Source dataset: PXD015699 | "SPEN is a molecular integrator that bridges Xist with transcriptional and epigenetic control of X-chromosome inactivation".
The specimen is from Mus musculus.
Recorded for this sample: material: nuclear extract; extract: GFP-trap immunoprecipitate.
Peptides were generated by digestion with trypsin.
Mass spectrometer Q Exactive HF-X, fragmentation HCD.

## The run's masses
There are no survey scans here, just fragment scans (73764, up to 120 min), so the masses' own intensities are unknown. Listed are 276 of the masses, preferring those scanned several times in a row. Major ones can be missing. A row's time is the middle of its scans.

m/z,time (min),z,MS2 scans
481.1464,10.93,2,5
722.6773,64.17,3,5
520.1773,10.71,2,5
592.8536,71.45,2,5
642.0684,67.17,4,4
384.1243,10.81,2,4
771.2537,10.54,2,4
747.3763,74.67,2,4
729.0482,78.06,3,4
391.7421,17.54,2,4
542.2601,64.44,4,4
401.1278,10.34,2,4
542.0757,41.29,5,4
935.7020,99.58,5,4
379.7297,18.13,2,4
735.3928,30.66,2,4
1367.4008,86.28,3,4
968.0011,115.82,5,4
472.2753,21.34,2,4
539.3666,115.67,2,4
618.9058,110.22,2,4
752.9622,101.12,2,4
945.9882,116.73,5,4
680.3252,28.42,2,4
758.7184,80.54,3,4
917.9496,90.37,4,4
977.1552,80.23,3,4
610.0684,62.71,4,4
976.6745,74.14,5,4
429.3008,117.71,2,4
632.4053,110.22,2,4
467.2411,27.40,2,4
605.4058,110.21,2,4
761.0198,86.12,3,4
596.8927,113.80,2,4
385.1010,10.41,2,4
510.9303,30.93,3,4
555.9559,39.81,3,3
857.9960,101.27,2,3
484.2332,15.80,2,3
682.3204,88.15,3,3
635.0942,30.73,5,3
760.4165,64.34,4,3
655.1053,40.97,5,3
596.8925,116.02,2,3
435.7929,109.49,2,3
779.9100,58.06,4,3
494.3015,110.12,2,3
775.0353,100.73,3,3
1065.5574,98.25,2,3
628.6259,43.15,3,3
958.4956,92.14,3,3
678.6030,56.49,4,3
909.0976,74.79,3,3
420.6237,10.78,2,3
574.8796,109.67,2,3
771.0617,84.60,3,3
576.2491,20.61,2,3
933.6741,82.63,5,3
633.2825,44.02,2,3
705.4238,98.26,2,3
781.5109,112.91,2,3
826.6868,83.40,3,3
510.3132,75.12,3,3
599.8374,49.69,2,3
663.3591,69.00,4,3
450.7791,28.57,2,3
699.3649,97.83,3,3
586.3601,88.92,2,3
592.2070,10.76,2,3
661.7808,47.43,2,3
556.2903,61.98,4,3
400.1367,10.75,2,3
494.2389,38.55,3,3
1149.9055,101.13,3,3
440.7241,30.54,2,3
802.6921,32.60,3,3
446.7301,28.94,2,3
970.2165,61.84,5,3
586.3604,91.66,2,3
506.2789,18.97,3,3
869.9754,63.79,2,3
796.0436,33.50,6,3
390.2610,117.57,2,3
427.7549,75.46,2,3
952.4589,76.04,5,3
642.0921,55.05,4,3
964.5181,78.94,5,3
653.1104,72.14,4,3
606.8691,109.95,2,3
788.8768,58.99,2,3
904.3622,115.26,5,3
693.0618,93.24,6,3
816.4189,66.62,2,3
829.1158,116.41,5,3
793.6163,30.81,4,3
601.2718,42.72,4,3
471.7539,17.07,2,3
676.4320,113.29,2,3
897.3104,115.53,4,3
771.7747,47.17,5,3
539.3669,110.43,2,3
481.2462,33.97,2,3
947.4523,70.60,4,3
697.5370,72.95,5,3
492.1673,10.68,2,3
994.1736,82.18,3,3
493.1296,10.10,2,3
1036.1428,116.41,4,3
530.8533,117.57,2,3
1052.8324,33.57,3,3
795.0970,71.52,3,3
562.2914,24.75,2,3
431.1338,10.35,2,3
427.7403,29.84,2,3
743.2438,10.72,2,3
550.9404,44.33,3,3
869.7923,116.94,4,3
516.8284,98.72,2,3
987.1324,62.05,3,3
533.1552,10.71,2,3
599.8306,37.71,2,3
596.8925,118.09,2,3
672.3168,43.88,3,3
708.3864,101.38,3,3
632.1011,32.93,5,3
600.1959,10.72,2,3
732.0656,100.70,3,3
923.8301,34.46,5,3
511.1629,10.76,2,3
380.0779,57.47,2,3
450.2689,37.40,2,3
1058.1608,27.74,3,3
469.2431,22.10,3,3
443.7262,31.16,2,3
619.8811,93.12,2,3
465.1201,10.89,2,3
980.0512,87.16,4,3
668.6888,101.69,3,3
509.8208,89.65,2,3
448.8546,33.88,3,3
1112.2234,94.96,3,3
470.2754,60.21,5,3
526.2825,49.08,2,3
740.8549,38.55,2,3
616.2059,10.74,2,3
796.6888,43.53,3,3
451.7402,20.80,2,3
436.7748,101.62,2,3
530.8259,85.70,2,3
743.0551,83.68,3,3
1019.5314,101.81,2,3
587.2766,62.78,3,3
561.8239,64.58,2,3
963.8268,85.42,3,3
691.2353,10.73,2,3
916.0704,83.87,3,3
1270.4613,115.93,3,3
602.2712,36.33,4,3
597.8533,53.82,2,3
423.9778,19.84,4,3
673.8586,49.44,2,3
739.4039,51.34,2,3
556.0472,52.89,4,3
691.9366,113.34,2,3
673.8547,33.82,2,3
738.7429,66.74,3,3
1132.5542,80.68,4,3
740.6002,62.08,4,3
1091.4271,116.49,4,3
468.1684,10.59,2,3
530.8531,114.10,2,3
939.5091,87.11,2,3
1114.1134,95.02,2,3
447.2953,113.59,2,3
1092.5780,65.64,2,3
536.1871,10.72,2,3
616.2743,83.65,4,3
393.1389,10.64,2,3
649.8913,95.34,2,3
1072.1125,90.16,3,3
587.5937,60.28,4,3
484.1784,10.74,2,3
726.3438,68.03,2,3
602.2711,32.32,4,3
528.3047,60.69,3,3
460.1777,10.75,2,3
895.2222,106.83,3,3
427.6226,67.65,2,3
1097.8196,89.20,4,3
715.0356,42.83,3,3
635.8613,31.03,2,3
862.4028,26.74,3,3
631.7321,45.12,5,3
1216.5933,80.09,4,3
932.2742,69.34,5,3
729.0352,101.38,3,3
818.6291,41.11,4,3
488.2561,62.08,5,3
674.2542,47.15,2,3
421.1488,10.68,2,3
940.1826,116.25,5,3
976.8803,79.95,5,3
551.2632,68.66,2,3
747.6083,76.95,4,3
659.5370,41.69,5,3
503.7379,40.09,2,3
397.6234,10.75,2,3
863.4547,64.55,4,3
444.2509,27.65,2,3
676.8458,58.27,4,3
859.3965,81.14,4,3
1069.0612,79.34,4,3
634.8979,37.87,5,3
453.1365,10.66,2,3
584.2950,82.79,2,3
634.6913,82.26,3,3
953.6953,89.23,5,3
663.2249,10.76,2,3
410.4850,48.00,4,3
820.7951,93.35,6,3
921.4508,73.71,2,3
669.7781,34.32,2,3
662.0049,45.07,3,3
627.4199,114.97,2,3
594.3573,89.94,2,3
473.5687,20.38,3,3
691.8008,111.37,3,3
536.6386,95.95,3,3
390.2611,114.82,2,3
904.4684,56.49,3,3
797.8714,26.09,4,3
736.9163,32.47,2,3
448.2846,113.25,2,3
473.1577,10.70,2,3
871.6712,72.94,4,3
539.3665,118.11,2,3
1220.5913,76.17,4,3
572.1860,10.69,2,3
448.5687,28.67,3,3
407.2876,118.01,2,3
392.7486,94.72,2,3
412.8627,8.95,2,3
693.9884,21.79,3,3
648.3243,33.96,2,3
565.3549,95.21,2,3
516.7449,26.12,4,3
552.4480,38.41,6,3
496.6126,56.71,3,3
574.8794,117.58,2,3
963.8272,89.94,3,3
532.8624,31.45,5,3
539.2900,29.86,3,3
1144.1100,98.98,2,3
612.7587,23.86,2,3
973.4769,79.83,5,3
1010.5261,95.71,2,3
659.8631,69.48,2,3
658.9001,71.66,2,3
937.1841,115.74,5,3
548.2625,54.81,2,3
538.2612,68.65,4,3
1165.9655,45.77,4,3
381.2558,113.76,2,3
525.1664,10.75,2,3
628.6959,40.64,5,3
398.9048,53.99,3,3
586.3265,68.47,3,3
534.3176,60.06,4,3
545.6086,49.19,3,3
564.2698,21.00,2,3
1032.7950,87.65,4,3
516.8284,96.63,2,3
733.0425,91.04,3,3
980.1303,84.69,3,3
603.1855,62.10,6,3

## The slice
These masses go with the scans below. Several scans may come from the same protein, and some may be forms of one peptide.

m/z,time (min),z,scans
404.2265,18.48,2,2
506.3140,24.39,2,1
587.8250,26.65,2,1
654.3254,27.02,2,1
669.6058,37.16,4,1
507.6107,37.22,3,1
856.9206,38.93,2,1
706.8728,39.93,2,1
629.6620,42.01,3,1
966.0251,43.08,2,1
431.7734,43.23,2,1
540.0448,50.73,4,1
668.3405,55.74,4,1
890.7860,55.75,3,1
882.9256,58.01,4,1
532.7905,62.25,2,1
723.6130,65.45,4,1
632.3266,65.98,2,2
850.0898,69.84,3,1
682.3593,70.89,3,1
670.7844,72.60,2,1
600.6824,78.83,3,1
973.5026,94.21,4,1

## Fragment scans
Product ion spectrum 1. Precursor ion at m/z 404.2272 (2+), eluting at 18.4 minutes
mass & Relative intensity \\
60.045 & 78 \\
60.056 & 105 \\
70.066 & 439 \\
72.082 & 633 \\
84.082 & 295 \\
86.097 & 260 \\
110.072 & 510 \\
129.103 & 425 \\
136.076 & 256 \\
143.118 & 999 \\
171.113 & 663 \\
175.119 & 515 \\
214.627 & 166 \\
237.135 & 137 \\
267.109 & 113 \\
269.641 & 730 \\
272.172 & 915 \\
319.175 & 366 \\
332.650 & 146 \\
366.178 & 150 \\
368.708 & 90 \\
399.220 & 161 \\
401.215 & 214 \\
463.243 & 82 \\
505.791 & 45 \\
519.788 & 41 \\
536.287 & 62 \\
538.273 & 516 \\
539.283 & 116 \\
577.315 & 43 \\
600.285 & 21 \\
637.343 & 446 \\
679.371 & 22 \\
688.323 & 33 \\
Likeliest peptide: AVVHEPR (0.99)
Source protein: Krueppel-like factor 13 (Klf13, Q9JJZ6)
Fragment assignments: 143.12 = a2 | 272.17 = y2 | 269.64 = y4^2+ | 171.11 = b2 | 72.08 = Imm-V | 538.27 = y4 | 175.12 = y1 | 110.07 = Imm-H | 637.34 = y5 | 70.07 = Imm-P | 319.18 = y5^2+ | 401.22 = y3 | 366.18 = internal-VHE | 237.14 = internal-VH | 267.11 = internal-HE | 368.71 = y6^2+ | 536.29 = b5

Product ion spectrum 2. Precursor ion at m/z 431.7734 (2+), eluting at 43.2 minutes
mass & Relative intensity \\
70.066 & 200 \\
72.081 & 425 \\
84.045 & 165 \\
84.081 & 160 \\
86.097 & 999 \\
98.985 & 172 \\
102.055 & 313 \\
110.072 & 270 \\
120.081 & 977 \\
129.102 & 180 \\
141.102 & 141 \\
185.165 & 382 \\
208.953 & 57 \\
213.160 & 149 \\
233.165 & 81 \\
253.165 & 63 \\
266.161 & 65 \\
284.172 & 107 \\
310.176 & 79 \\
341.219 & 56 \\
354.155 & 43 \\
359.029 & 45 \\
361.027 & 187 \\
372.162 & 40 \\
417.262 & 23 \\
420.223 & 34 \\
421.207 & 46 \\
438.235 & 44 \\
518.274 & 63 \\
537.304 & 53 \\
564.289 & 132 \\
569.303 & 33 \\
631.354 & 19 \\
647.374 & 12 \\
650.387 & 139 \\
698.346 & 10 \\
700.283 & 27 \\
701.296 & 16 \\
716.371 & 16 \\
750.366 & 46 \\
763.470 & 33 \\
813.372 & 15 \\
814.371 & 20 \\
Likeliest peptide: VLLVQYK (0.98)
Source protein: Serine/threonine-protein kinase N3 (Pkn3, Q8K045) (or a close relative)
Fragment assignments: 86.10 = Imm-L/I | 72.08 = Imm-V | 185.17 = a2 | 129.10 = y1-18 | 84.05 = Imm-Q-17 | 84.08 = Imm-K-17 | 213.16 = b2 | 650.39 = y5 | 310.18 = y2 | 341.22 = internal-LVQ | 537.30 = y4 | 421.21 = y3-17 | 438.24 = y3 | 420.22 = y3-18 | 763.47 = y6
Looks chimeric with: FLRPSDEDELSFHK [z=4] - 284.17 = y2 | 417.26 = b3 | 518.27 = y4 | 631.35 = y5 | 716.37 = b6

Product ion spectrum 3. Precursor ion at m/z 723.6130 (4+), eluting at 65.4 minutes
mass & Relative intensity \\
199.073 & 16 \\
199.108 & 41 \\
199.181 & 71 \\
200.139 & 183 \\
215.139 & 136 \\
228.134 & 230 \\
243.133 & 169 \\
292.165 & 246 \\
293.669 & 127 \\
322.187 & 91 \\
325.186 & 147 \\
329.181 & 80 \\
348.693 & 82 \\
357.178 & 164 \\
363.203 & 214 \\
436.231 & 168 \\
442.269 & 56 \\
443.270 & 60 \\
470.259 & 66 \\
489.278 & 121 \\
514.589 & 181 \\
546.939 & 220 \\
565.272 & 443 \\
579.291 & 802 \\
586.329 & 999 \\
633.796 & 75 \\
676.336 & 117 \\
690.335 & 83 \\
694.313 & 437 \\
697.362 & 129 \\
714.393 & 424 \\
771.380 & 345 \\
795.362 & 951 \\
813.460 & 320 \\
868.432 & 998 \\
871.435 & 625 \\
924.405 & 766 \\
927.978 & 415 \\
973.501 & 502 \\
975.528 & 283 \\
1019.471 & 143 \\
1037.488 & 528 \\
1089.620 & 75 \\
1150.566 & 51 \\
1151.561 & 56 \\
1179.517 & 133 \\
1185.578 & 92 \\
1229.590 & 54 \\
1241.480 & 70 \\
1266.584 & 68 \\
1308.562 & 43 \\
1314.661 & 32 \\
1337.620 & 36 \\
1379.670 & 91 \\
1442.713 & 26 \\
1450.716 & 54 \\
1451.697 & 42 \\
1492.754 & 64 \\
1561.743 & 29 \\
Likeliest peptide: no reliable match

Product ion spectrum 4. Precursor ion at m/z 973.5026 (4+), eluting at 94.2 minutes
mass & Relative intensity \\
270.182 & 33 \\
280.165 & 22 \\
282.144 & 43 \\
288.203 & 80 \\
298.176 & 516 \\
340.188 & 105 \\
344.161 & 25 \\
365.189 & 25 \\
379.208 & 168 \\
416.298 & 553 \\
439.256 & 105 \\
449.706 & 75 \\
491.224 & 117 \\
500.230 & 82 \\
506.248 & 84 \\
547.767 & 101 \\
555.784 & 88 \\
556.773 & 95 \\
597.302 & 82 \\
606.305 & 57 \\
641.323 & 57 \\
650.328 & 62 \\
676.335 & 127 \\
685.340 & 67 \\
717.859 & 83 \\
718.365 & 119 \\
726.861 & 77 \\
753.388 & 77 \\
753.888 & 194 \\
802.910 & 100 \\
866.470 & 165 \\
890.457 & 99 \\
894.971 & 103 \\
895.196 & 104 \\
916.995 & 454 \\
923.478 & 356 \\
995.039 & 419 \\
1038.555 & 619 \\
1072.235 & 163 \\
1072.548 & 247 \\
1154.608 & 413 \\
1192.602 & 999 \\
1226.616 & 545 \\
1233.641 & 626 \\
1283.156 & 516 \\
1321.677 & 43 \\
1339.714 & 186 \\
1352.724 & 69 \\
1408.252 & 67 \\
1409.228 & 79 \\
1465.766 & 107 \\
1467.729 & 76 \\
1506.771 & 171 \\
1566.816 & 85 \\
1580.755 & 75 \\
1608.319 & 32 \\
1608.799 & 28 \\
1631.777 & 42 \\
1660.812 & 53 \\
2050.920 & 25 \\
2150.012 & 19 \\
Likeliest peptide: LTTPTYGDLNHLVSATMSGVTTCLRFPGQLNADLRK (0.90)
Source protein: Tubulin beta-5 chain (Tubb5, P99024) (or a close relative)
Fragment assignments: 1192.60 = y33^3+ | 1233.64 = y23^2+ | 1038.56 = y19^2+ | 416.30 = y3 | 298.18 = b3-18 | 1283.16 = y24^2+ | 917.00 = y16^2+ | 995.04 = y18^2+ | 1154.61 = y21^2+ | 1339.71 = y25^2+ | 866.47 = y15^2+ | 1072.24 = y30^3+ | 1467.73 = b28^2+ | 1408.25 = y26^2+

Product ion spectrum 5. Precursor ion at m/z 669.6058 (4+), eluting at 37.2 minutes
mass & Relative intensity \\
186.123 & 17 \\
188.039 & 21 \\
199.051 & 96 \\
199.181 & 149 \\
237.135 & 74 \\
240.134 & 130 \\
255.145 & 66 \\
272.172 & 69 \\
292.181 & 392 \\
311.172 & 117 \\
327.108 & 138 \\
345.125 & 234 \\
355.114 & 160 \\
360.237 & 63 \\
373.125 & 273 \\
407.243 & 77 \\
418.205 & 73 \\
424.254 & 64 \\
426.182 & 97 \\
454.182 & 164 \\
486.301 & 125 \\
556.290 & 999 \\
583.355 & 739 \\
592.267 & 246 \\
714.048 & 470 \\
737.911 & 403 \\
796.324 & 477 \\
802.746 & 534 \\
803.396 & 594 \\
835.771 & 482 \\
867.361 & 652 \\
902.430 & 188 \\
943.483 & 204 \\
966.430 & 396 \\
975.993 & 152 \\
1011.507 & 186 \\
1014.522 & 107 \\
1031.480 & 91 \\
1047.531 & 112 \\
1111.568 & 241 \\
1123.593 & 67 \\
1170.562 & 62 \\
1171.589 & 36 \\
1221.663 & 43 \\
Likeliest peptide: AVVHEPREGPEPRPEGAAAAAPTLPR (0.90)
Source protein: Krueppel-like factor 13 (Klf13, Q9JJZ6)
Fragment assignments: 583.36 = y5 | 802.75 = y23^3+ | 835.77 = y24^3+ | 714.05 = y21^3+ | 737.91 = y15^2+ | 292.18 = y5^2+ | 1011.51 = b20^2+ | 975.99 = b19^2+ | 240.13 = internal-AAP | 486.30 = y4 | 311.17 = internal-AAAP | 407.24 = b4 | 272.17 = y2 | 255.15 = y2-17 | 1221.66 = y13

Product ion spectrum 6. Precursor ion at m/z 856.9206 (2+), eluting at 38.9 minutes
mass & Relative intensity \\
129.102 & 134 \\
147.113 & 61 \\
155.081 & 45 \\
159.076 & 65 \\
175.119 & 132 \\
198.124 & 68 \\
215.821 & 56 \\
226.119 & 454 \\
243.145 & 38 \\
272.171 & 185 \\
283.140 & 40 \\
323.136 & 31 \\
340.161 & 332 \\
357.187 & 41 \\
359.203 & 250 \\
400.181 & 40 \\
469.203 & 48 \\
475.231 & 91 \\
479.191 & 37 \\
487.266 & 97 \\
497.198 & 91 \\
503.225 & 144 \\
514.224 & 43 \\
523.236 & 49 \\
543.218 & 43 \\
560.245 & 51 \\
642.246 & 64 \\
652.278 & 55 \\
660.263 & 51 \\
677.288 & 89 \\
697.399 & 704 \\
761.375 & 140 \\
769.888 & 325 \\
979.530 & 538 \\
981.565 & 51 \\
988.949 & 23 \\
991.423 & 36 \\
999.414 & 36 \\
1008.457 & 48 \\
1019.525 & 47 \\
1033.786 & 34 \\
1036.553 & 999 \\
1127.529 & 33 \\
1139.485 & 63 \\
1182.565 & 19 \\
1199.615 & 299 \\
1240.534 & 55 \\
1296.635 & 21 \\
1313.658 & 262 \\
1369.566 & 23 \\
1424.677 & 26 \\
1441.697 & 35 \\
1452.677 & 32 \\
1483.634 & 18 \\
Likeliest peptide: SSPQNYGPGQPLQSPR (0.99)
Source protein: Homologous recombination OB-fold protein (Hrob, Q32P12)
Fragment assignments: 1036.55 = y10 | 697.40 = y6 | 979.53 = y9 | 226.12 = internal-PQ | 340.16 = internal-PQN | 769.89 = y14^2+ | 1199.62 = y11 | 1313.66 = y12 | 359.20 = y3 | 272.17 = y2 | 503.23 = internal-PQNY | 761.38 = y14-17^2+ | 175.12 = y1 | 487.27 = y4 | 497.20 = b5-17 | 677.29 = b6 | 198.12 = internal-PQ-28 | 560.25 = internal-PQNYG | 660.26 = b6-17 | 1019.53 = y10-17 | 155.08 = internal-GP | 514.22 = b5 | 400.18 = b4 | 283.14 = internal-PGQ | 999.41 = b10-17 | 1296.64 = y12-17
Looks chimeric with: SAANETMQDIESSDSK [z=2] - 147.11 = y1 | 159.08 = b2 | 523.24 = y5 | 652.28 = y6 | 1139.49 = y10 | 1240.53 = y11

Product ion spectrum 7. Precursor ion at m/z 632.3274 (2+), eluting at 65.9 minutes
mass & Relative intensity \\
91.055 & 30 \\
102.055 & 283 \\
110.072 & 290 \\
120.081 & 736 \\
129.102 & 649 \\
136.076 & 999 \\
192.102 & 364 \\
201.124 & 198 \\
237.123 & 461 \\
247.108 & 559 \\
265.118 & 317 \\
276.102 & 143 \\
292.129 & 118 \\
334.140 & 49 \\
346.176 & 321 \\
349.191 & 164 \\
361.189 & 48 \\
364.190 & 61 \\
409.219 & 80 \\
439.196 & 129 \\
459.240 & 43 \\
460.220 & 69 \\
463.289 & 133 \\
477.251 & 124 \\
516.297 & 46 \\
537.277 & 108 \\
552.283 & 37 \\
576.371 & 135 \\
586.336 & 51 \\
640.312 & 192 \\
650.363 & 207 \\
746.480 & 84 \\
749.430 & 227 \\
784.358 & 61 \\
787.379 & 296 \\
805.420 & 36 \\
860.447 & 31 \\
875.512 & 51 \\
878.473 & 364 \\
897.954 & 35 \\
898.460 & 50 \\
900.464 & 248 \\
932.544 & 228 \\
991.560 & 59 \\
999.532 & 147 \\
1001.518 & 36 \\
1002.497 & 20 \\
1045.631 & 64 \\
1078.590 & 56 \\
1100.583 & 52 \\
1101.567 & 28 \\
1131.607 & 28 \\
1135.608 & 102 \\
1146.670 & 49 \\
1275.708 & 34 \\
Likeliest peptide: YTVLFYQMAK (0.99)
Source protein: Zinc finger MYM-type protein 4 (Zmym4, A2A791)
Fragment assignments: 136.08 = Imm-Y | 120.08 = Imm-F | 129.10 = y1-18 | 247.11 = b2-18 | 237.12 = a2 | 346.18 = b3-18 | 265.12 = b2 | 787.38 = y6 | 900.46 = y7 | 201.12 = y2-17 | 640.31 = y5 | 349.19 = y3 | 999.53 = y8 | 439.20 = internal-FYQ | 477.25 = y4 | 292.13 = internal-YQ | 460.22 = y4-17 | 364.19 = b3 | 1100.58 = y9 | 459.24 = y4-18 | 552.28 = internal-LFYQ

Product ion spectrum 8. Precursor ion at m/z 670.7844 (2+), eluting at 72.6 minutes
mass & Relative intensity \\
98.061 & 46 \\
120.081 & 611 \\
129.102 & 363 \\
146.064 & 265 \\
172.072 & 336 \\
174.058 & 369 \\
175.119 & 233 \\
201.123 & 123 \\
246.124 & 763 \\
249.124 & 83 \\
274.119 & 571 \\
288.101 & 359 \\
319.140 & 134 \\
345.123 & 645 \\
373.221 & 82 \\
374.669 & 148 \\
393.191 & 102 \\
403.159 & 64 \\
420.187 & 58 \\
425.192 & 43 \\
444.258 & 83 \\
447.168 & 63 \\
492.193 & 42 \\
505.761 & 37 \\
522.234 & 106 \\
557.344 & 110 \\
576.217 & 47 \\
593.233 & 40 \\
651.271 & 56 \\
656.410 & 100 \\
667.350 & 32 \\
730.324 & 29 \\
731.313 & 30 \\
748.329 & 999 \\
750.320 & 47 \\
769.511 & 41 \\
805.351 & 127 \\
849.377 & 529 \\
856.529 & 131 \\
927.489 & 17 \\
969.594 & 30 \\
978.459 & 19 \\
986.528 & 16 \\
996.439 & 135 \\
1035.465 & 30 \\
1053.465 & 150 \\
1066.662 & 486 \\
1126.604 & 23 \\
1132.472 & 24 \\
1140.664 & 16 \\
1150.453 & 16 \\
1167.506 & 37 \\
Likeliest peptide: [Acetyl]-MNGFTPEEMSR (0.99)
Source protein: Histone deacetylase complex subunit SAP30 (Sap30, O88574)
Fragment assignments: 748.33 = y6 | 345.12 = b3 | 120.08 = Imm-F | 849.38 = y7 | 174.06 = b1 | 288.10 = b2 | 172.07 = internal-NG | 146.06 = a1 | 175.12 = y1 | 1053.47 = y9 | 374.67 = y6^2+ | 996.44 = y8 | 319.14 = internal-NGF | 522.23 = y4 | 393.19 = y3 | 249.12 = internal-FT | 420.19 = internal-NGFT | 651.27 = y5 | 576.22 = b5-17 | 425.19 = y7^2+ | 492.19 = b4 | 593.23 = b5 | 1167.51 = y10 | 1035.47 = y9-18 | 730.32 = y6-18

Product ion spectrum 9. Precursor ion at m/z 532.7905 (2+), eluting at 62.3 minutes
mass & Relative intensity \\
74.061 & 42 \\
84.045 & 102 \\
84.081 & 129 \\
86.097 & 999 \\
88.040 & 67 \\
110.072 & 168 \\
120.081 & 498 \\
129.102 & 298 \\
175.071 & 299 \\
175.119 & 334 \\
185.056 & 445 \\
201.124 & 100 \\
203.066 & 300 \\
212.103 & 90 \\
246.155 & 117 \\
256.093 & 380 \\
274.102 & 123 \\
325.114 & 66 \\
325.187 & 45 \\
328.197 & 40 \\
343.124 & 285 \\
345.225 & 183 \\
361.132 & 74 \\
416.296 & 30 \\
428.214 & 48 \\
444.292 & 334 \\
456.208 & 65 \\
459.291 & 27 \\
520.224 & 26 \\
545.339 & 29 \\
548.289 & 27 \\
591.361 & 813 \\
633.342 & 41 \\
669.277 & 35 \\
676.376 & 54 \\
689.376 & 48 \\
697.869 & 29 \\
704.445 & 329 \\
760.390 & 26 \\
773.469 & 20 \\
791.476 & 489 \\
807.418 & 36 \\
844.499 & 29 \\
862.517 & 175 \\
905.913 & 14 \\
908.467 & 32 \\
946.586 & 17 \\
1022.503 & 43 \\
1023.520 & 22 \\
Likeliest peptide: DSASLFVVAR (0.99)
Source protein: Krueppel-like factor 13 (Klf13, Q9JJZ6)
Fragment assignments: 86.10 = Imm-L/I | 591.36 = y5 | 120.08 = Imm-F | 791.48 = y7 | 185.06 = b2-18 | 256.09 = b3-18 | 175.12 = y1 | 444.29 = y4 | 704.45 = y6 | 203.07 = b2 | 175.07 = a2 | 343.12 = b4-18 | 345.23 = y3 | 862.52 = y8 | 274.10 = b3 | 246.16 = y2 | 201.12 = internal-SL | 361.13 = b4 | 88.04 = a1 | 456.21 = b5-18 | 328.20 = y3-17 | 844.50 = y8-18 | 773.47 = y7-18
Looks chimeric with: GAGHTNMPNLLNTMMELRK [z=4] - 416.30 = y3 | 545.34 = y4 | 669.28 = b7 | 676.38 = y5 | 807.42 = y6 | 908.47 = y7

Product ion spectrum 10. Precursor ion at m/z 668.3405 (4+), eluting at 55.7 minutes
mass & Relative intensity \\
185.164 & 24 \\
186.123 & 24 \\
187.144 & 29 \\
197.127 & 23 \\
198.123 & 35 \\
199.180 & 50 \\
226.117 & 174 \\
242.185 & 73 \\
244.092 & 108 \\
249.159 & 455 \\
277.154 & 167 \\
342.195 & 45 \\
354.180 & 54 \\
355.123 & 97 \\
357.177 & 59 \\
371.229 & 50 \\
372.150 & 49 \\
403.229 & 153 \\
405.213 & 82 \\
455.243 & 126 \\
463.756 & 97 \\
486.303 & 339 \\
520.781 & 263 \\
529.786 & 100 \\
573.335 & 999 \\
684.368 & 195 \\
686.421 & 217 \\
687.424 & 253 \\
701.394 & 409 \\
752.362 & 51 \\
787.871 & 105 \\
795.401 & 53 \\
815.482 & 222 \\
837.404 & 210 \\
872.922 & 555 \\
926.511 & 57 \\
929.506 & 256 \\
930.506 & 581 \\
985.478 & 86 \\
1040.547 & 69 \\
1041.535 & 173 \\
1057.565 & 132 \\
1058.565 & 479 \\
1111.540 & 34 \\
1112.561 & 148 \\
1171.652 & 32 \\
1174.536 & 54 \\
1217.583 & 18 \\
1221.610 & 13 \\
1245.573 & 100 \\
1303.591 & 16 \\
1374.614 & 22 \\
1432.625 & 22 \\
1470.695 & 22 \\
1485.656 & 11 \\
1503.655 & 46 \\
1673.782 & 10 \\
Likeliest peptide: IKEEPLDDEYDRAVAPQQGLLDR (0.90)
Source protein: Zinc finger MYM-type protein 4 (Zmym4, A2A791)
Fragment assignments: 573.34 = y5 | 872.92 = b15^2+ | 701.39 = y6 | 837.40 = b14^2+ | 684.37 = y6-17 | 403.23 = y3 | 455.24 = y8-17^2+ | 787.87 = b13^2+ | 463.76 = y8^2+ | 985.48 = b17^2+ | 242.19 = b2 | 926.51 = y8 | 354.18 = internal-PQQ | 371.23 = b3 | 342.20 = y6-18^2+

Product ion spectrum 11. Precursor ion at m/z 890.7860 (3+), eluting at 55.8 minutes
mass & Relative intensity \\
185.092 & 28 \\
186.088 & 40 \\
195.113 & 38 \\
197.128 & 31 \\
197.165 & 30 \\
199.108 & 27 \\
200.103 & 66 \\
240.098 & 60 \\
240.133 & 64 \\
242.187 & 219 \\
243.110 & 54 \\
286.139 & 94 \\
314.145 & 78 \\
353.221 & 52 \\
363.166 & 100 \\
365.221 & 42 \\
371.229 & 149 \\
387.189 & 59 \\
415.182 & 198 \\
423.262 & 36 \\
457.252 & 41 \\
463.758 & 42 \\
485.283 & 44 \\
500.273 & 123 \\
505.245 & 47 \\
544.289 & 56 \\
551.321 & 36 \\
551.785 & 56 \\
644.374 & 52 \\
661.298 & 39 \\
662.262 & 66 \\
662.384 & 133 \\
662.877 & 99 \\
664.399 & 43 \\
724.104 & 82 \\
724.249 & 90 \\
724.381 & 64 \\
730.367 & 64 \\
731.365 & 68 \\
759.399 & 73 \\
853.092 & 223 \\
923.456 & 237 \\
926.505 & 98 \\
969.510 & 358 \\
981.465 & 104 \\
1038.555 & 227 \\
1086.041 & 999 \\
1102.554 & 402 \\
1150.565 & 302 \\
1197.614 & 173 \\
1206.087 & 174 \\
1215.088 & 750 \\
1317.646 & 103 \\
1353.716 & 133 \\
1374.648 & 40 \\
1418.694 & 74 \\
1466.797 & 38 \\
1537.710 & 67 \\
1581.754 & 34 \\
The same neutral mass as scan 10, at another charge and at about the same time. Shared peaks include scan 10's b2, b3, y8 and y8^2+.
Likeliest peptide: IKEEPLDDEYDRAVAPQQGLLDR (0.90)
Source protein: Zinc finger MYM-type protein 4 (Zmym4, A2A791)
Fragment assignments: 1086.04 = y19^2+ | 1215.09 = y21^2+ | 1150.57 = y20^2+ | 923.46 = y16^2+ | 853.09 = y22^3+ | 242.19 = b2 | 1206.09 = y21-18^2+ | 371.23 = b3 | 662.38 = y12^2+ | 500.27 = b4 | 926.51 = y8 | 314.15 = internal-QQG | 387.19 = internal-KEE | 353.22 = b3-18 | 463.76 = y8^2+ | 186.09 = internal-QG

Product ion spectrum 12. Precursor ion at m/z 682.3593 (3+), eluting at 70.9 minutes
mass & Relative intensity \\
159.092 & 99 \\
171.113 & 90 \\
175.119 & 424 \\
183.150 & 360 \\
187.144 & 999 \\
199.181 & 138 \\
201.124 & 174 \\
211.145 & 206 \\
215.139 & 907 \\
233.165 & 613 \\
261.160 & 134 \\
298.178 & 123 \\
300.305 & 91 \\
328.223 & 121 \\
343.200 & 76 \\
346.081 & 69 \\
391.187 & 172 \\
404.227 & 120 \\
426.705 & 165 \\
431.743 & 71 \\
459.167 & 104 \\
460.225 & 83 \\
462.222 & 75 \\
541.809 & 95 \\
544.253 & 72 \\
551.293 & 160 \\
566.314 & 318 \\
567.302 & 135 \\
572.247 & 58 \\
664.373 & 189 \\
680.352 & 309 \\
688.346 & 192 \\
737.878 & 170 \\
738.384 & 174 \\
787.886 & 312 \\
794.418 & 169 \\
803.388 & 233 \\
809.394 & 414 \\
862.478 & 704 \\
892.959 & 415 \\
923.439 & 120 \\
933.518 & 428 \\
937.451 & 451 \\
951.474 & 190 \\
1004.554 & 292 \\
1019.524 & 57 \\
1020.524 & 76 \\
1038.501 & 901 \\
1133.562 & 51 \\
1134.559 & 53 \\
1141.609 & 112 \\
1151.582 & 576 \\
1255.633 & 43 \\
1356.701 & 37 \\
Likeliest peptide: FLPLSMTNHAAPTLFGTAR (0.99)
Source protein: DNA polymerase epsilon subunit 2 (Pole2, O54956)
Fragment assignments: 862.48 = y8 | 233.17 = a2 | 933.52 = y9 | 175.12 = y1 | 892.96 = y17^2+ | 787.89 = y15^2+ | 1004.55 = y10 | 664.37 = y6 | 551.29 = y5 | 261.16 = b2 | 298.18 = internal-PLS | 404.23 = y4 | 1141.61 = y11 | 431.74 = y8^2+ | 1356.70 = y13

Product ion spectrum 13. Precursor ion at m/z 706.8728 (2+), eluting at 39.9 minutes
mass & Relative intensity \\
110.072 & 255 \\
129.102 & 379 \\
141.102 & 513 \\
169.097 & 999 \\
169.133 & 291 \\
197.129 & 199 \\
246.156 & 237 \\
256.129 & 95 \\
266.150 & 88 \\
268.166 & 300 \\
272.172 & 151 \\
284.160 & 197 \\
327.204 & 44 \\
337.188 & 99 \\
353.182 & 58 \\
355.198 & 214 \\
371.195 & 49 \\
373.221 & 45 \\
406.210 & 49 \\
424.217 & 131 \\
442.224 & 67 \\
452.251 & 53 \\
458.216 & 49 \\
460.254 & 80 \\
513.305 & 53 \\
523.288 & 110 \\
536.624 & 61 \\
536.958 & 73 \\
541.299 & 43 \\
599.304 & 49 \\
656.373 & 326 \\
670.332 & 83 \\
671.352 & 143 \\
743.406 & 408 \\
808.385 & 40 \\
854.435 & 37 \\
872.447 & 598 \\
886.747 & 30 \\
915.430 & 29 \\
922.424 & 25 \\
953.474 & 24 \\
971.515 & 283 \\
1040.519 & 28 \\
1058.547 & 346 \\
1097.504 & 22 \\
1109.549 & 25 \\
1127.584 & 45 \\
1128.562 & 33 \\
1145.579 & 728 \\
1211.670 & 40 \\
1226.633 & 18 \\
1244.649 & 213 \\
Likeliest peptide: APVSSVESPVSTPR (0.99)
Source protein: Homologous recombination OB-fold protein (Hrob, Q32P12)
Fragment assignments: 169.10 = b2 | 1145.58 = y11 | 872.45 = y8 | 141.10 = a2 | 743.41 = y7 | 1058.55 = y10 | 656.37 = y6 | 268.17 = b3 | 169.13 = internal-PV-28 | 971.52 = y9 | 355.20 = b4 | 1244.65 = y12 | 197.13 = internal-PV | 284.16 = internal-PVS | 272.17 = y2 | 671.35 = y13^2+ | 424.22 = b5-18 | 523.29 = b6-18 | 337.19 = b4-18 | 266.15 = internal-PVS-18 | 460.25 = y4 | 442.22 = b5 | 513.31 = a6 | 599.30 = internal-PVSSVE | 371.20 = internal-PVSS | 373.22 = y3 | 327.20 = a4 | 541.30 = b6 | 854.44 = b9 | 1128.56 = y11-17 | 1040.52 = b11 | 1226.63 = y12-18

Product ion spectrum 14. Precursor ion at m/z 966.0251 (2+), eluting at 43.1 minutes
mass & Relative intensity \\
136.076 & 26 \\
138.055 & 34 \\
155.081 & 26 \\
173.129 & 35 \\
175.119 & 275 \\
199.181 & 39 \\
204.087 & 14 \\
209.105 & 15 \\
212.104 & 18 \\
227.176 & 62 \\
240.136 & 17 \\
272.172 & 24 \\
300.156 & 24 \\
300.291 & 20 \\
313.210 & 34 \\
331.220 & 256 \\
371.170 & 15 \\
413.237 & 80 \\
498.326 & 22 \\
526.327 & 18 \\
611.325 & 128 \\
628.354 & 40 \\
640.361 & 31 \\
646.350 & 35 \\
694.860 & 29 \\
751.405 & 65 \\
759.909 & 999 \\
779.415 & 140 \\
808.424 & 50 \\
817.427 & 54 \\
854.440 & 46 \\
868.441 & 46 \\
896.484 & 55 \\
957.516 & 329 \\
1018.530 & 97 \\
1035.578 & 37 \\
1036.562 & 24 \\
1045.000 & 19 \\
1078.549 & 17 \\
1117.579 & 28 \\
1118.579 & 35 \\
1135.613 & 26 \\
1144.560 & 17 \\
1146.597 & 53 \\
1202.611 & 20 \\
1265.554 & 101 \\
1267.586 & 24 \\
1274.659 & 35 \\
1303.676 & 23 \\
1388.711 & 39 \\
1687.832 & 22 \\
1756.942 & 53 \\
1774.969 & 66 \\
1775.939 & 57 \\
Likeliest peptide: ILADLNQQAPAPAPAERR (0.99)
Source protein: Krueppel-like factor 13 (Klf13, Q9JJZ6)
Fragment assignments: 759.91 = y14^2+ | 957.52 = parent-17^2+ | 175.12 = y1 | 331.22 = y2 | 779.42 = y7-17 | 611.33 = y5-17 | 1018.53 = y10-17 | 413.24 = b4 | 751.41 = b7-17 | 227.18 = b2 | 896.48 = b8 | 817.43 = y15^2+ | 1146.60 = y11-17 | 1756.94 = b17 | 808.42 = y15-18^2+ | 628.35 = y5 | 199.18 = a2 | 1388.71 = y13-17 | 1035.58 = y10 | 1274.66 = y12-17 | 1118.58 = b11-17 | 646.35 = y12^2+ | 313.21 = y2-18 | 640.36 = b6 | 694.86 = y13-17^2+ | 1117.58 = b11-18 | 1135.61 = b11 | 300.16 = internal-LAD | 1303.68 = b13 | 1687.83 = y16-17 | 498.33 = a5 | 526.33 = b5 | 240.14 = internal-APA | 371.17 = internal-NQQ

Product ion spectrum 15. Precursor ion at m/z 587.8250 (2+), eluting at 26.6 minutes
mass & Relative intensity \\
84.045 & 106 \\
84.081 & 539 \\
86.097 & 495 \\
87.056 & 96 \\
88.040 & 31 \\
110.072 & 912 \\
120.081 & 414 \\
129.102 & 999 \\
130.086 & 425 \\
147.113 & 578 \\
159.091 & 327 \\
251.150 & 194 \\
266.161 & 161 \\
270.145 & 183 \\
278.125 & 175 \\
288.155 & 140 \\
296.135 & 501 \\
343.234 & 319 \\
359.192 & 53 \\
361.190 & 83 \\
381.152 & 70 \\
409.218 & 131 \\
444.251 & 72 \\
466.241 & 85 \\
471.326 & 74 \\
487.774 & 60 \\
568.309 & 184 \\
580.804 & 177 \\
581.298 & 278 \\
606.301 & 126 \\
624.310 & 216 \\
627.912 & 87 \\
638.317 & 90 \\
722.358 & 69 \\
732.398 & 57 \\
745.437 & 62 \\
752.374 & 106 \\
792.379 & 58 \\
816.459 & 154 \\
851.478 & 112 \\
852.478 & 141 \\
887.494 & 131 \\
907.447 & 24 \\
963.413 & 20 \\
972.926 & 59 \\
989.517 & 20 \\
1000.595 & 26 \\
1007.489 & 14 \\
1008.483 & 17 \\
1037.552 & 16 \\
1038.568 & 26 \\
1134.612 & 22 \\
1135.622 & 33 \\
Likeliest peptide: SSLAAELNKNK (0.90)
Source protein: Cyclin-dependent kinase 13 (Cdk13, Q69ZA1)
Fragment assignments: 129.10 = y1-18 | 147.11 = y1 | 84.08 = Imm-K-17 | 86.10 = Imm-L/I | 130.09 = y1-17 | 270.15 = b3-18 | 816.46 = y7 | 288.16 = b3 | 887.49 = y8 | 84.05 = Imm-E-18 | 87.06 = Imm-N | 444.25 = y8^2+ | 359.19 = b4
Looks chimeric with: SAHLTNPWNEHKPVK [z=3] - 296.14 = b3 | 343.23 = y3 | 409.22 = b4 | 471.33 = y4 | 624.31 = b6 | 851.48 = y7 | 907.45 = b8 | 1037.55 = y8 | 1134.61 = y9

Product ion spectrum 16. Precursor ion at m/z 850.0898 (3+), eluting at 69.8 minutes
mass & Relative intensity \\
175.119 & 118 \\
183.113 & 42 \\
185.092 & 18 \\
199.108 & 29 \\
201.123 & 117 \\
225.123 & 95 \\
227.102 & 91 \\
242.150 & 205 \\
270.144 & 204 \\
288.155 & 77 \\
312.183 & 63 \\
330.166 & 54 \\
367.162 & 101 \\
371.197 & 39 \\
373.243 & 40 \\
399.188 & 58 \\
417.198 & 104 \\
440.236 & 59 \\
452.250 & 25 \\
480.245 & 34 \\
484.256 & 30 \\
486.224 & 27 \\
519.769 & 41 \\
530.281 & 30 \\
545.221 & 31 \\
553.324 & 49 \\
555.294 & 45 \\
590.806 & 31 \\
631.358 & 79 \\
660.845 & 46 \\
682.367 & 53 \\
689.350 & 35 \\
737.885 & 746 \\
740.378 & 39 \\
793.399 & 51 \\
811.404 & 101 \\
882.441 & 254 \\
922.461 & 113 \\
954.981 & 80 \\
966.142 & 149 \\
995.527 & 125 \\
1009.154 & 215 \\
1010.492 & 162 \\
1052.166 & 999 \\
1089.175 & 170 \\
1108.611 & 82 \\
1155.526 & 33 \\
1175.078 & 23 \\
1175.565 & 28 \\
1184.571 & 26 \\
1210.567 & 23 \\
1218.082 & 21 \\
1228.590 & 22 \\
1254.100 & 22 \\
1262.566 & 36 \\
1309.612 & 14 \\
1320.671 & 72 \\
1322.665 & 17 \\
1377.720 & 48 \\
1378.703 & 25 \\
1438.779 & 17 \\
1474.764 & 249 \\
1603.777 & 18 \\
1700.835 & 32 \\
Likeliest peptide: ISSLESSGSPEPGPDLLAEELQHR (0.95)
Source protein: Serine/threonine-protein kinase N3 (Pkn3, Q8K045)
Fragment assignments: 737.89 = y13^2+ | 882.44 = y7 | 1474.76 = y13 | 242.15 = internal-LQ | 270.14 = b3-18 | 995.53 = y8 | 175.12 = y1 | 201.12 = b2 | 417.20 = internal-SSLE | 811.40 = y6 | 367.16 = internal-PGPD | 227.10 = internal-PE | 1108.61 = y9 | 288.16 = b3 | 1320.67 = y11 | 312.18 = y2 | 440.24 = y3 | 330.17 = internal-SLE | 682.37 = y5 | 793.40 = y6-18 | 553.32 = y4 | 1377.72 = y12 | 660.85 = y11^2+ | 183.11 = b2-18 | 689.35 = y12^2+ | 480.25 = internal-PGPDL | 1700.84 = y15 | 530.28 = b5 | 199.11 = internal-PE-28 | 1210.57 = b13-18 | 1218.08 = y23^2+ | 185.09 = internal-SP

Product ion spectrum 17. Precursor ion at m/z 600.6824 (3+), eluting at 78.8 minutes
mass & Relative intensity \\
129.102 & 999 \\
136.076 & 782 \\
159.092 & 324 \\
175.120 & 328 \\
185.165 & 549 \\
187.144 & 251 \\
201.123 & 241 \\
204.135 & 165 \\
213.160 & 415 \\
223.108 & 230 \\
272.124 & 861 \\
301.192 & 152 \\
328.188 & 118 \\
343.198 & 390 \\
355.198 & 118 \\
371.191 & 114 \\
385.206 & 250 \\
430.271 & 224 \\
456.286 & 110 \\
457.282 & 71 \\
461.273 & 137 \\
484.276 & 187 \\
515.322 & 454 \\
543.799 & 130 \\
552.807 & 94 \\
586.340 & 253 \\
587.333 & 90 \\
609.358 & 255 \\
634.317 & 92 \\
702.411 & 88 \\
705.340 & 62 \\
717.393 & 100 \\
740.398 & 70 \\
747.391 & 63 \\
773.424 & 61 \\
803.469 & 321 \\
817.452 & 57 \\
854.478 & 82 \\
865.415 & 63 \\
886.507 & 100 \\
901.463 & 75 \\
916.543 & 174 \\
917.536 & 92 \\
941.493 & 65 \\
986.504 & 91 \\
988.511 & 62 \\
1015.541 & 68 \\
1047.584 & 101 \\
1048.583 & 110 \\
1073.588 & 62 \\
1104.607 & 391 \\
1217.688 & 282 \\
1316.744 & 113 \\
Likeliest peptide: VGDVIVLGMITQLKEGK (0.99)
Source protein: DNA polymerase epsilon subunit 2 (Pole2, O54956)
Fragment assignments: 129.10 = a2 | 272.12 = b3 | 185.17 = internal-VI-28 | 213.16 = internal-VI | 1104.61 = y10 | 343.20 = y6-17^2+ | 803.47 = y7 | 1217.69 = y11 | 609.36 = y11^2+ | 385.21 = internal-GDVI | 484.28 = b5 | 916.54 = y8 | 204.14 = y2 | 461.27 = y4 | 543.80 = y10-18^2+ | 328.19 = internal-DVI | 371.19 = b4 | 1316.74 = y12 | 1048.58 = y9 isotope | 1047.58 = y9 | 552.81 = y10^2+ | 702.41 = y6

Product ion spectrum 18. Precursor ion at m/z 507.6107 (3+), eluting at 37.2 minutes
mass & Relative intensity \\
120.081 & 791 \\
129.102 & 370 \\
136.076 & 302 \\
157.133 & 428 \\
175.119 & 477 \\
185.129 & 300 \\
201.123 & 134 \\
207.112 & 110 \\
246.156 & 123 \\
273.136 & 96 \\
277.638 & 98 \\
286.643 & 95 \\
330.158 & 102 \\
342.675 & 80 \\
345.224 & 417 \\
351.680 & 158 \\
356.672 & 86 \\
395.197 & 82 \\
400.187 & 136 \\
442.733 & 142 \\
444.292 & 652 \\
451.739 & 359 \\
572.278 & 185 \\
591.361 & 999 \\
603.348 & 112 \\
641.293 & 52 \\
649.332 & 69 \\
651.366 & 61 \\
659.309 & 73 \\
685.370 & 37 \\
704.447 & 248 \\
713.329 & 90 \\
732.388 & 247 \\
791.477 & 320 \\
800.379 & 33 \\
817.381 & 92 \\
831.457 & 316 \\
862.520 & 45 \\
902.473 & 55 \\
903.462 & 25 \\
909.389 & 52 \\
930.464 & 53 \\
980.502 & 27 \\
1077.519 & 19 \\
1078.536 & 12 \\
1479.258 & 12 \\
Compared with scan 9, the neutral mass is about 456.24 Da heavier. The peaks in common include that scan's y1, y2, y3, y4, y5, y6, y7 and y8. Moved by the same mass: that scan's b2 to 659.31 (b6 here), b4 to 817.38 (b8 here).
Likeliest peptide: RDGKDSASLFVVAR (0.99)
Source protein: Krueppel-like factor 13 (Klf13, Q9JJZ6)
Fragment assignments: 591.36 = y5 | 120.08 = Imm-F | 444.29 = y4 | 175.12 = y1 | 345.22 = y3 | 791.48 = y7 | 704.45 = y6 | 572.28 = b5 | 400.19 = b8-18^2+ | 201.12 = internal-SL | 246.16 = y2 | 330.16 = b6^2+ | 277.64 = b5-18^2+ | 286.64 = b5^2+ | 817.38 = b8 | 356.67 = b7-18^2+ | 659.31 = b6 | 902.47 = a9 | 930.46 = b9 | 862.52 = y8

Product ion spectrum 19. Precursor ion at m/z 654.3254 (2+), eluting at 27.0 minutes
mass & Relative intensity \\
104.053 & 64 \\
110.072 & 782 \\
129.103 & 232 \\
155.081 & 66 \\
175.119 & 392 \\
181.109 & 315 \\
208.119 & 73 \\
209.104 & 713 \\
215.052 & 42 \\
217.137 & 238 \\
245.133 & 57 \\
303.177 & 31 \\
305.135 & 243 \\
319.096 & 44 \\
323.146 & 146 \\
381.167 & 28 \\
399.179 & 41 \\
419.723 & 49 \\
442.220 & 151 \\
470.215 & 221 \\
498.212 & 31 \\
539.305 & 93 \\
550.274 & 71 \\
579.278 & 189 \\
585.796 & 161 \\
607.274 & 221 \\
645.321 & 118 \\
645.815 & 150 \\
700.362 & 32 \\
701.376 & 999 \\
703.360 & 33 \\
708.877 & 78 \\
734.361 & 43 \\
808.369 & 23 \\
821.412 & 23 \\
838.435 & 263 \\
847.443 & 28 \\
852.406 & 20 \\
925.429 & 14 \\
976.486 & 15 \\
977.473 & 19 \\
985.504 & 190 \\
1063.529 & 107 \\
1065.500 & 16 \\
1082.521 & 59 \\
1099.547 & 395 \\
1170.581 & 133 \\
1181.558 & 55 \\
Likeliest peptide: HANFHPGMLQR (0.99)
Source protein: Krueppel-like factor 13 (Klf13, Q9JJZ6)
Fragment assignments: 701.38 = y6 | 110.07 = Imm-H | 209.10 = b2 | 1099.55 = y9 | 175.12 = y1 | 181.11 = a2 | 838.44 = y7 | 305.14 = b3-18 | 217.14 = internal-ML-28 | 470.22 = b4 | 607.27 = b5 | 985.50 = y8 | 579.28 = a5 | 585.80 = y10^2+ | 442.22 = a4 | 645.82 = parent-17^2+ | 323.15 = b3 | 1170.58 = y10 | 645.32 = parent-18^2+ | 550.27 = y9^2+ | 155.08 = internal-PG | 104.05 = Imm-M | 1082.52 = y9-17 | 245.13 = internal-ML | 419.72 = y7^2+ | 399.18 = internal-NFH | 303.18 = y2 | 821.41 = y7-17

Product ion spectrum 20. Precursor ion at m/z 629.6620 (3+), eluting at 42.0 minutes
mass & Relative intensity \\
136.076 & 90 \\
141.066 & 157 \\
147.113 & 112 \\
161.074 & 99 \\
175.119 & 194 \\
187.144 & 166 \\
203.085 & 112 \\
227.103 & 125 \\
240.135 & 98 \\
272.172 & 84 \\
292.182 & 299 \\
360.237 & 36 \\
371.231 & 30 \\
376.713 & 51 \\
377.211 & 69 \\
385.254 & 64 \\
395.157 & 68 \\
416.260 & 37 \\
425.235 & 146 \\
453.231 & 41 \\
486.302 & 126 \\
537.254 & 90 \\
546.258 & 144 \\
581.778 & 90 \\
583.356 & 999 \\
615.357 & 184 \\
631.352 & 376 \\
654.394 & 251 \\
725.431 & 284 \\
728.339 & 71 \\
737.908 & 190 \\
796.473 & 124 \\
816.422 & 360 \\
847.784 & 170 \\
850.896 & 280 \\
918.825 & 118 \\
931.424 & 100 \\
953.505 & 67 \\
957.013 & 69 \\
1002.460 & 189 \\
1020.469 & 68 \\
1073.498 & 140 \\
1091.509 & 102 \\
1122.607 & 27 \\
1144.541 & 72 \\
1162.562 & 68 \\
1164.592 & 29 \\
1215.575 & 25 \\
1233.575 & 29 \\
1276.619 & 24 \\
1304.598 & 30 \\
Relative to scan 5, this peptide measures about 788.43 Da lighter. Shared peaks include that scan's y2, y4, y5, y5^2+ and y15^2+. Moved by the same mass, divided by the ion's charge: scan 5's b19^2+ to 581.78 (b12^2+ here).
Likeliest peptide: EGPEPRPEGAAAAAPTLPR (0.99)
Source protein: Krueppel-like factor 13 (Klf13, Q9JJZ6)
Fragment assignments: 583.36 = y5 | 292.18 = y5^2+ | 725.43 = y7 | 654.39 = y6 | 175.12 = y1 | 737.91 = y15^2+ | 1002.46 = b10-18 | 546.26 = b11^2+ | 1073.50 = b11-18 | 486.30 = y4 | 227.10 = internal-PE | 796.47 = y8 | 1091.51 = b11 | 931.42 = b9-18 | 240.14 = internal-AAP | 581.78 = b12^2+ | 537.25 = b11-18^2+ | 272.17 = y2 | 1144.54 = b12-18 | 1162.56 = b12 | 1020.47 = b10 | 395.16 = b4-18 | 385.25 = y3 | 1233.58 = b13 | 1215.58 = b13-18

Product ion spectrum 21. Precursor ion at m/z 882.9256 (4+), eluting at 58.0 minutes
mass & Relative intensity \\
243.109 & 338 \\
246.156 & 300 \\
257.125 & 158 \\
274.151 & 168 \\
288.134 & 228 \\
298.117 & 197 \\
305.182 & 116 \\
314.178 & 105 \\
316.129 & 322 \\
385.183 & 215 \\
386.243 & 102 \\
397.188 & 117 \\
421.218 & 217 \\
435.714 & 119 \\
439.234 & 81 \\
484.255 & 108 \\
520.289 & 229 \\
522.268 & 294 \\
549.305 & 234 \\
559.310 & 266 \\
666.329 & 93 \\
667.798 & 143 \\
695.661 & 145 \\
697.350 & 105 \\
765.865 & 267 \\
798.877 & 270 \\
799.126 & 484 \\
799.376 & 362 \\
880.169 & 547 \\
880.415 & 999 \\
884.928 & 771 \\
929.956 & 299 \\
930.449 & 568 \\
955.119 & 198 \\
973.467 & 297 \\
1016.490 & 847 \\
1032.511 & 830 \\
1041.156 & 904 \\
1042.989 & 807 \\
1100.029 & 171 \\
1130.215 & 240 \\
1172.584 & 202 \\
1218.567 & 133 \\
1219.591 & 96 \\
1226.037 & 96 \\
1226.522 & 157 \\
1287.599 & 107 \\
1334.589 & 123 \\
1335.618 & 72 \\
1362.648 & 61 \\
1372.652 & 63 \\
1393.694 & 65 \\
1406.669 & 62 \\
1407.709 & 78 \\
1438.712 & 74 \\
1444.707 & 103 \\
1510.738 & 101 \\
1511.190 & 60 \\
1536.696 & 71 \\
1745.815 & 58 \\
Likeliest peptide: AANQVEETLHTHLPQNPETNFRDSSYPFASK (0.90)
Source protein: Zinc finger MYM-type protein 4 (Zmym4, A2A791)
Fragment assignments: 1042.99 = y18^2+ | 549.31 = y5 | 385.18 = b4 | 257.13 = b3 | 695.66 = y18^3+ | 305.18 = y3 | 484.26 = b5 | 1287.60 = y11-17 | 1444.71 = b13 | 666.33 = b12^2+ | 1745.82 = y15

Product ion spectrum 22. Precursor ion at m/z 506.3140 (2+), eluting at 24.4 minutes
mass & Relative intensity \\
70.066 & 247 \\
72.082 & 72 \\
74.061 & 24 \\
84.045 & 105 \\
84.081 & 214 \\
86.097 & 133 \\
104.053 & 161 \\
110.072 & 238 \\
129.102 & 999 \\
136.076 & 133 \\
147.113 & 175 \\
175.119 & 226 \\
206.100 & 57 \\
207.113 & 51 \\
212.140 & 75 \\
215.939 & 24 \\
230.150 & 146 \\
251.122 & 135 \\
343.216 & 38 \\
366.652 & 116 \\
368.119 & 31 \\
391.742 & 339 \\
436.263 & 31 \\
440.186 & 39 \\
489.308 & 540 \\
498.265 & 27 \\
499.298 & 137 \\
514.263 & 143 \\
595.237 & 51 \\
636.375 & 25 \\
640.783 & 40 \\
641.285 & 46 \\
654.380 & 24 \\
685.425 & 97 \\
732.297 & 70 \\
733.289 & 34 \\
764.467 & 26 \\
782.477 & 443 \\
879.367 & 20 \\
Likeliest peptide: TKPPLQVTK (0.75); other (0.25)
Source protein: Cyclin-dependent kinase 13 (Cdk13, Q69ZA1), if the peptide is right
Fragment assignments: 129.10 = y1-18 | 782.48 = y7 | 391.74 = y7^2+ | 70.07 = Imm-P | 84.08 = Imm-K-17 | 147.11 = y1 | 230.15 = b2 | 86.10 = Imm-L/I | 84.05 = Imm-Q-17 | 685.43 = y6 | 212.14 = b2-18 | 72.08 = Imm-V | 343.22 = y6^2+ | 764.47 = b7 | 636.38 = internal-PPLQVT | 74.06 = a1

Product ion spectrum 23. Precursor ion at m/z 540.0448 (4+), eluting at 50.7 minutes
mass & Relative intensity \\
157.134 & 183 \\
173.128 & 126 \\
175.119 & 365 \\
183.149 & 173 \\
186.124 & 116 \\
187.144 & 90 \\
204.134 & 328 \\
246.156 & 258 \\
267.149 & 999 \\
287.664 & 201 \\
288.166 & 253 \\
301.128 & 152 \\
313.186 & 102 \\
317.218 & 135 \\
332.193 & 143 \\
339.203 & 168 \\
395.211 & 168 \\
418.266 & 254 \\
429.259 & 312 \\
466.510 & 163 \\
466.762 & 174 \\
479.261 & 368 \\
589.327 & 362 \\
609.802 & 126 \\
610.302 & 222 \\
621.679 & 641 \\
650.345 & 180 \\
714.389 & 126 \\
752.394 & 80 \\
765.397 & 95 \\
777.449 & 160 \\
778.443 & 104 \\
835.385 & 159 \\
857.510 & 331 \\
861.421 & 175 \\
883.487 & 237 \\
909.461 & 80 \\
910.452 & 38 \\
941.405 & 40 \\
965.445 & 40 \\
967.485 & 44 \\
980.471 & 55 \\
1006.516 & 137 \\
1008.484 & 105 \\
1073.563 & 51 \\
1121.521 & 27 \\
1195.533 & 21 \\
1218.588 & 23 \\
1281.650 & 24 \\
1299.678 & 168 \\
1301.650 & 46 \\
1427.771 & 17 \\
Likeliest peptide: FFPPLQKPESEPDKVTIGK (0.99)
Source protein: Zinc finger MYM-type protein 4 (Zmym4, A2A791)
Fragment assignments: 267.15 = a2 | 621.68 = y17^3+ | 589.33 = y16^3+ | 857.51 = y8 | 204.13 = y2 | 429.26 = y8^2+ | 418.27 = y4 | 883.49 = y16^2+ | 650.35 = y12^2+ | 466.76 = y17^4+ isotope | 339.20 = internal-PLQ | 1299.68 = y12 | 466.51 = y17^4+ | 317.22 = y3 | 714.39 = y13^2+ | 186.12 = y2-18 | 1427.77 = y13

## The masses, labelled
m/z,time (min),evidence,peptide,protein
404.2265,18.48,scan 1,AVVHEPR,Klf13
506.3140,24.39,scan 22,TKPPLQVTK (uncertain),"Cdk13, if the peptide is right"
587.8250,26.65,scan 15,SSLAAELNKNK,Cdk13
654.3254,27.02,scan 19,HANFHPGMLQR,Klf13
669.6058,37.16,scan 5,AVVHEPREGPEPRPEGAAAAAPTLPR,Klf13
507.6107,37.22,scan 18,RDGKDSASLFVVAR,Klf13
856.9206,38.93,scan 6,SSPQNYGPGQPLQSPR,Hrob
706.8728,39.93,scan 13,APVSSVESPVSTPR,Hrob
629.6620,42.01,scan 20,EGPEPRPEGAAAAAPTLPR,Klf13
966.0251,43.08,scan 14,ILADLNQQAPAPAPAERR,Klf13
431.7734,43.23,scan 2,VLLVQYK,Pkn3 (or a close relative)
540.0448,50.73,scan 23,FFPPLQKPESEPDKVTIGK,Zmym4
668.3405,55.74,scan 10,IKEEPLDDEYDRAVAPQQGLLDR,Zmym4
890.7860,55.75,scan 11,IKEEPLDDEYDRAVAPQQGLLDR,Zmym4
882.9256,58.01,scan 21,AANQVEETLHTHLPQNPETNFRDSSYPFASK,Zmym4
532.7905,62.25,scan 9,DSASLFVVAR,Klf13
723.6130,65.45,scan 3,unknown,-
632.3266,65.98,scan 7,YTVLFYQMAK,Zmym4
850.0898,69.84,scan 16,ISSLESSGSPEPGPDLLAEELQHR,Pkn3
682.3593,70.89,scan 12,FLPLSMTNHAAPTLFGTAR,Pole2
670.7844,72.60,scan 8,[Acetyl]-MNGFTPEEMSR,Sap30
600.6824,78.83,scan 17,VGDVIVLGMITQLKEGK,Pole2
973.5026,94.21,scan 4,LTTPTYGDLNHLVSATMSGVTTCLRFPGQLNADLRK,Tubb5 (or a close relative)

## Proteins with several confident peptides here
- Scans 1, 5, 9, 14, 18, 19 and 20: 7 peptides of Krueppel-like factor 13 (Klf13, Q9JJZ6). These scans cover residues 22-47, 52-83 and 250-260 of its 289 residues.
- Scans 2 and 16: 2 peptides of Serine/threonine-protein kinase N3 (Pkn3, Q8K045). These scans cover residues 156-179 and 562-568 of its 878 residues. 1 of the peptides could also come from a close relative.
- Scans 6 and 13: 2 peptides of Homologous recombination OB-fold protein (Hrob, Q32P12). These scans cover residues 259-274 and 305-318 of its 615 residues.
- Scans 7, 10, 11, 21 and 23: 4 peptides of Zinc finger MYM-type protein 4 (Zmym4, A2A791). These scans cover residues 202-232, 249-271, 806-815 and 1426-1444 of its 1549 residues.
- Scans 12 and 17: 2 peptides of DNA polymerase epsilon subunit 2 (Pole2, O54956). These scans cover residues 106-124 and 178-194 of its 527 residues.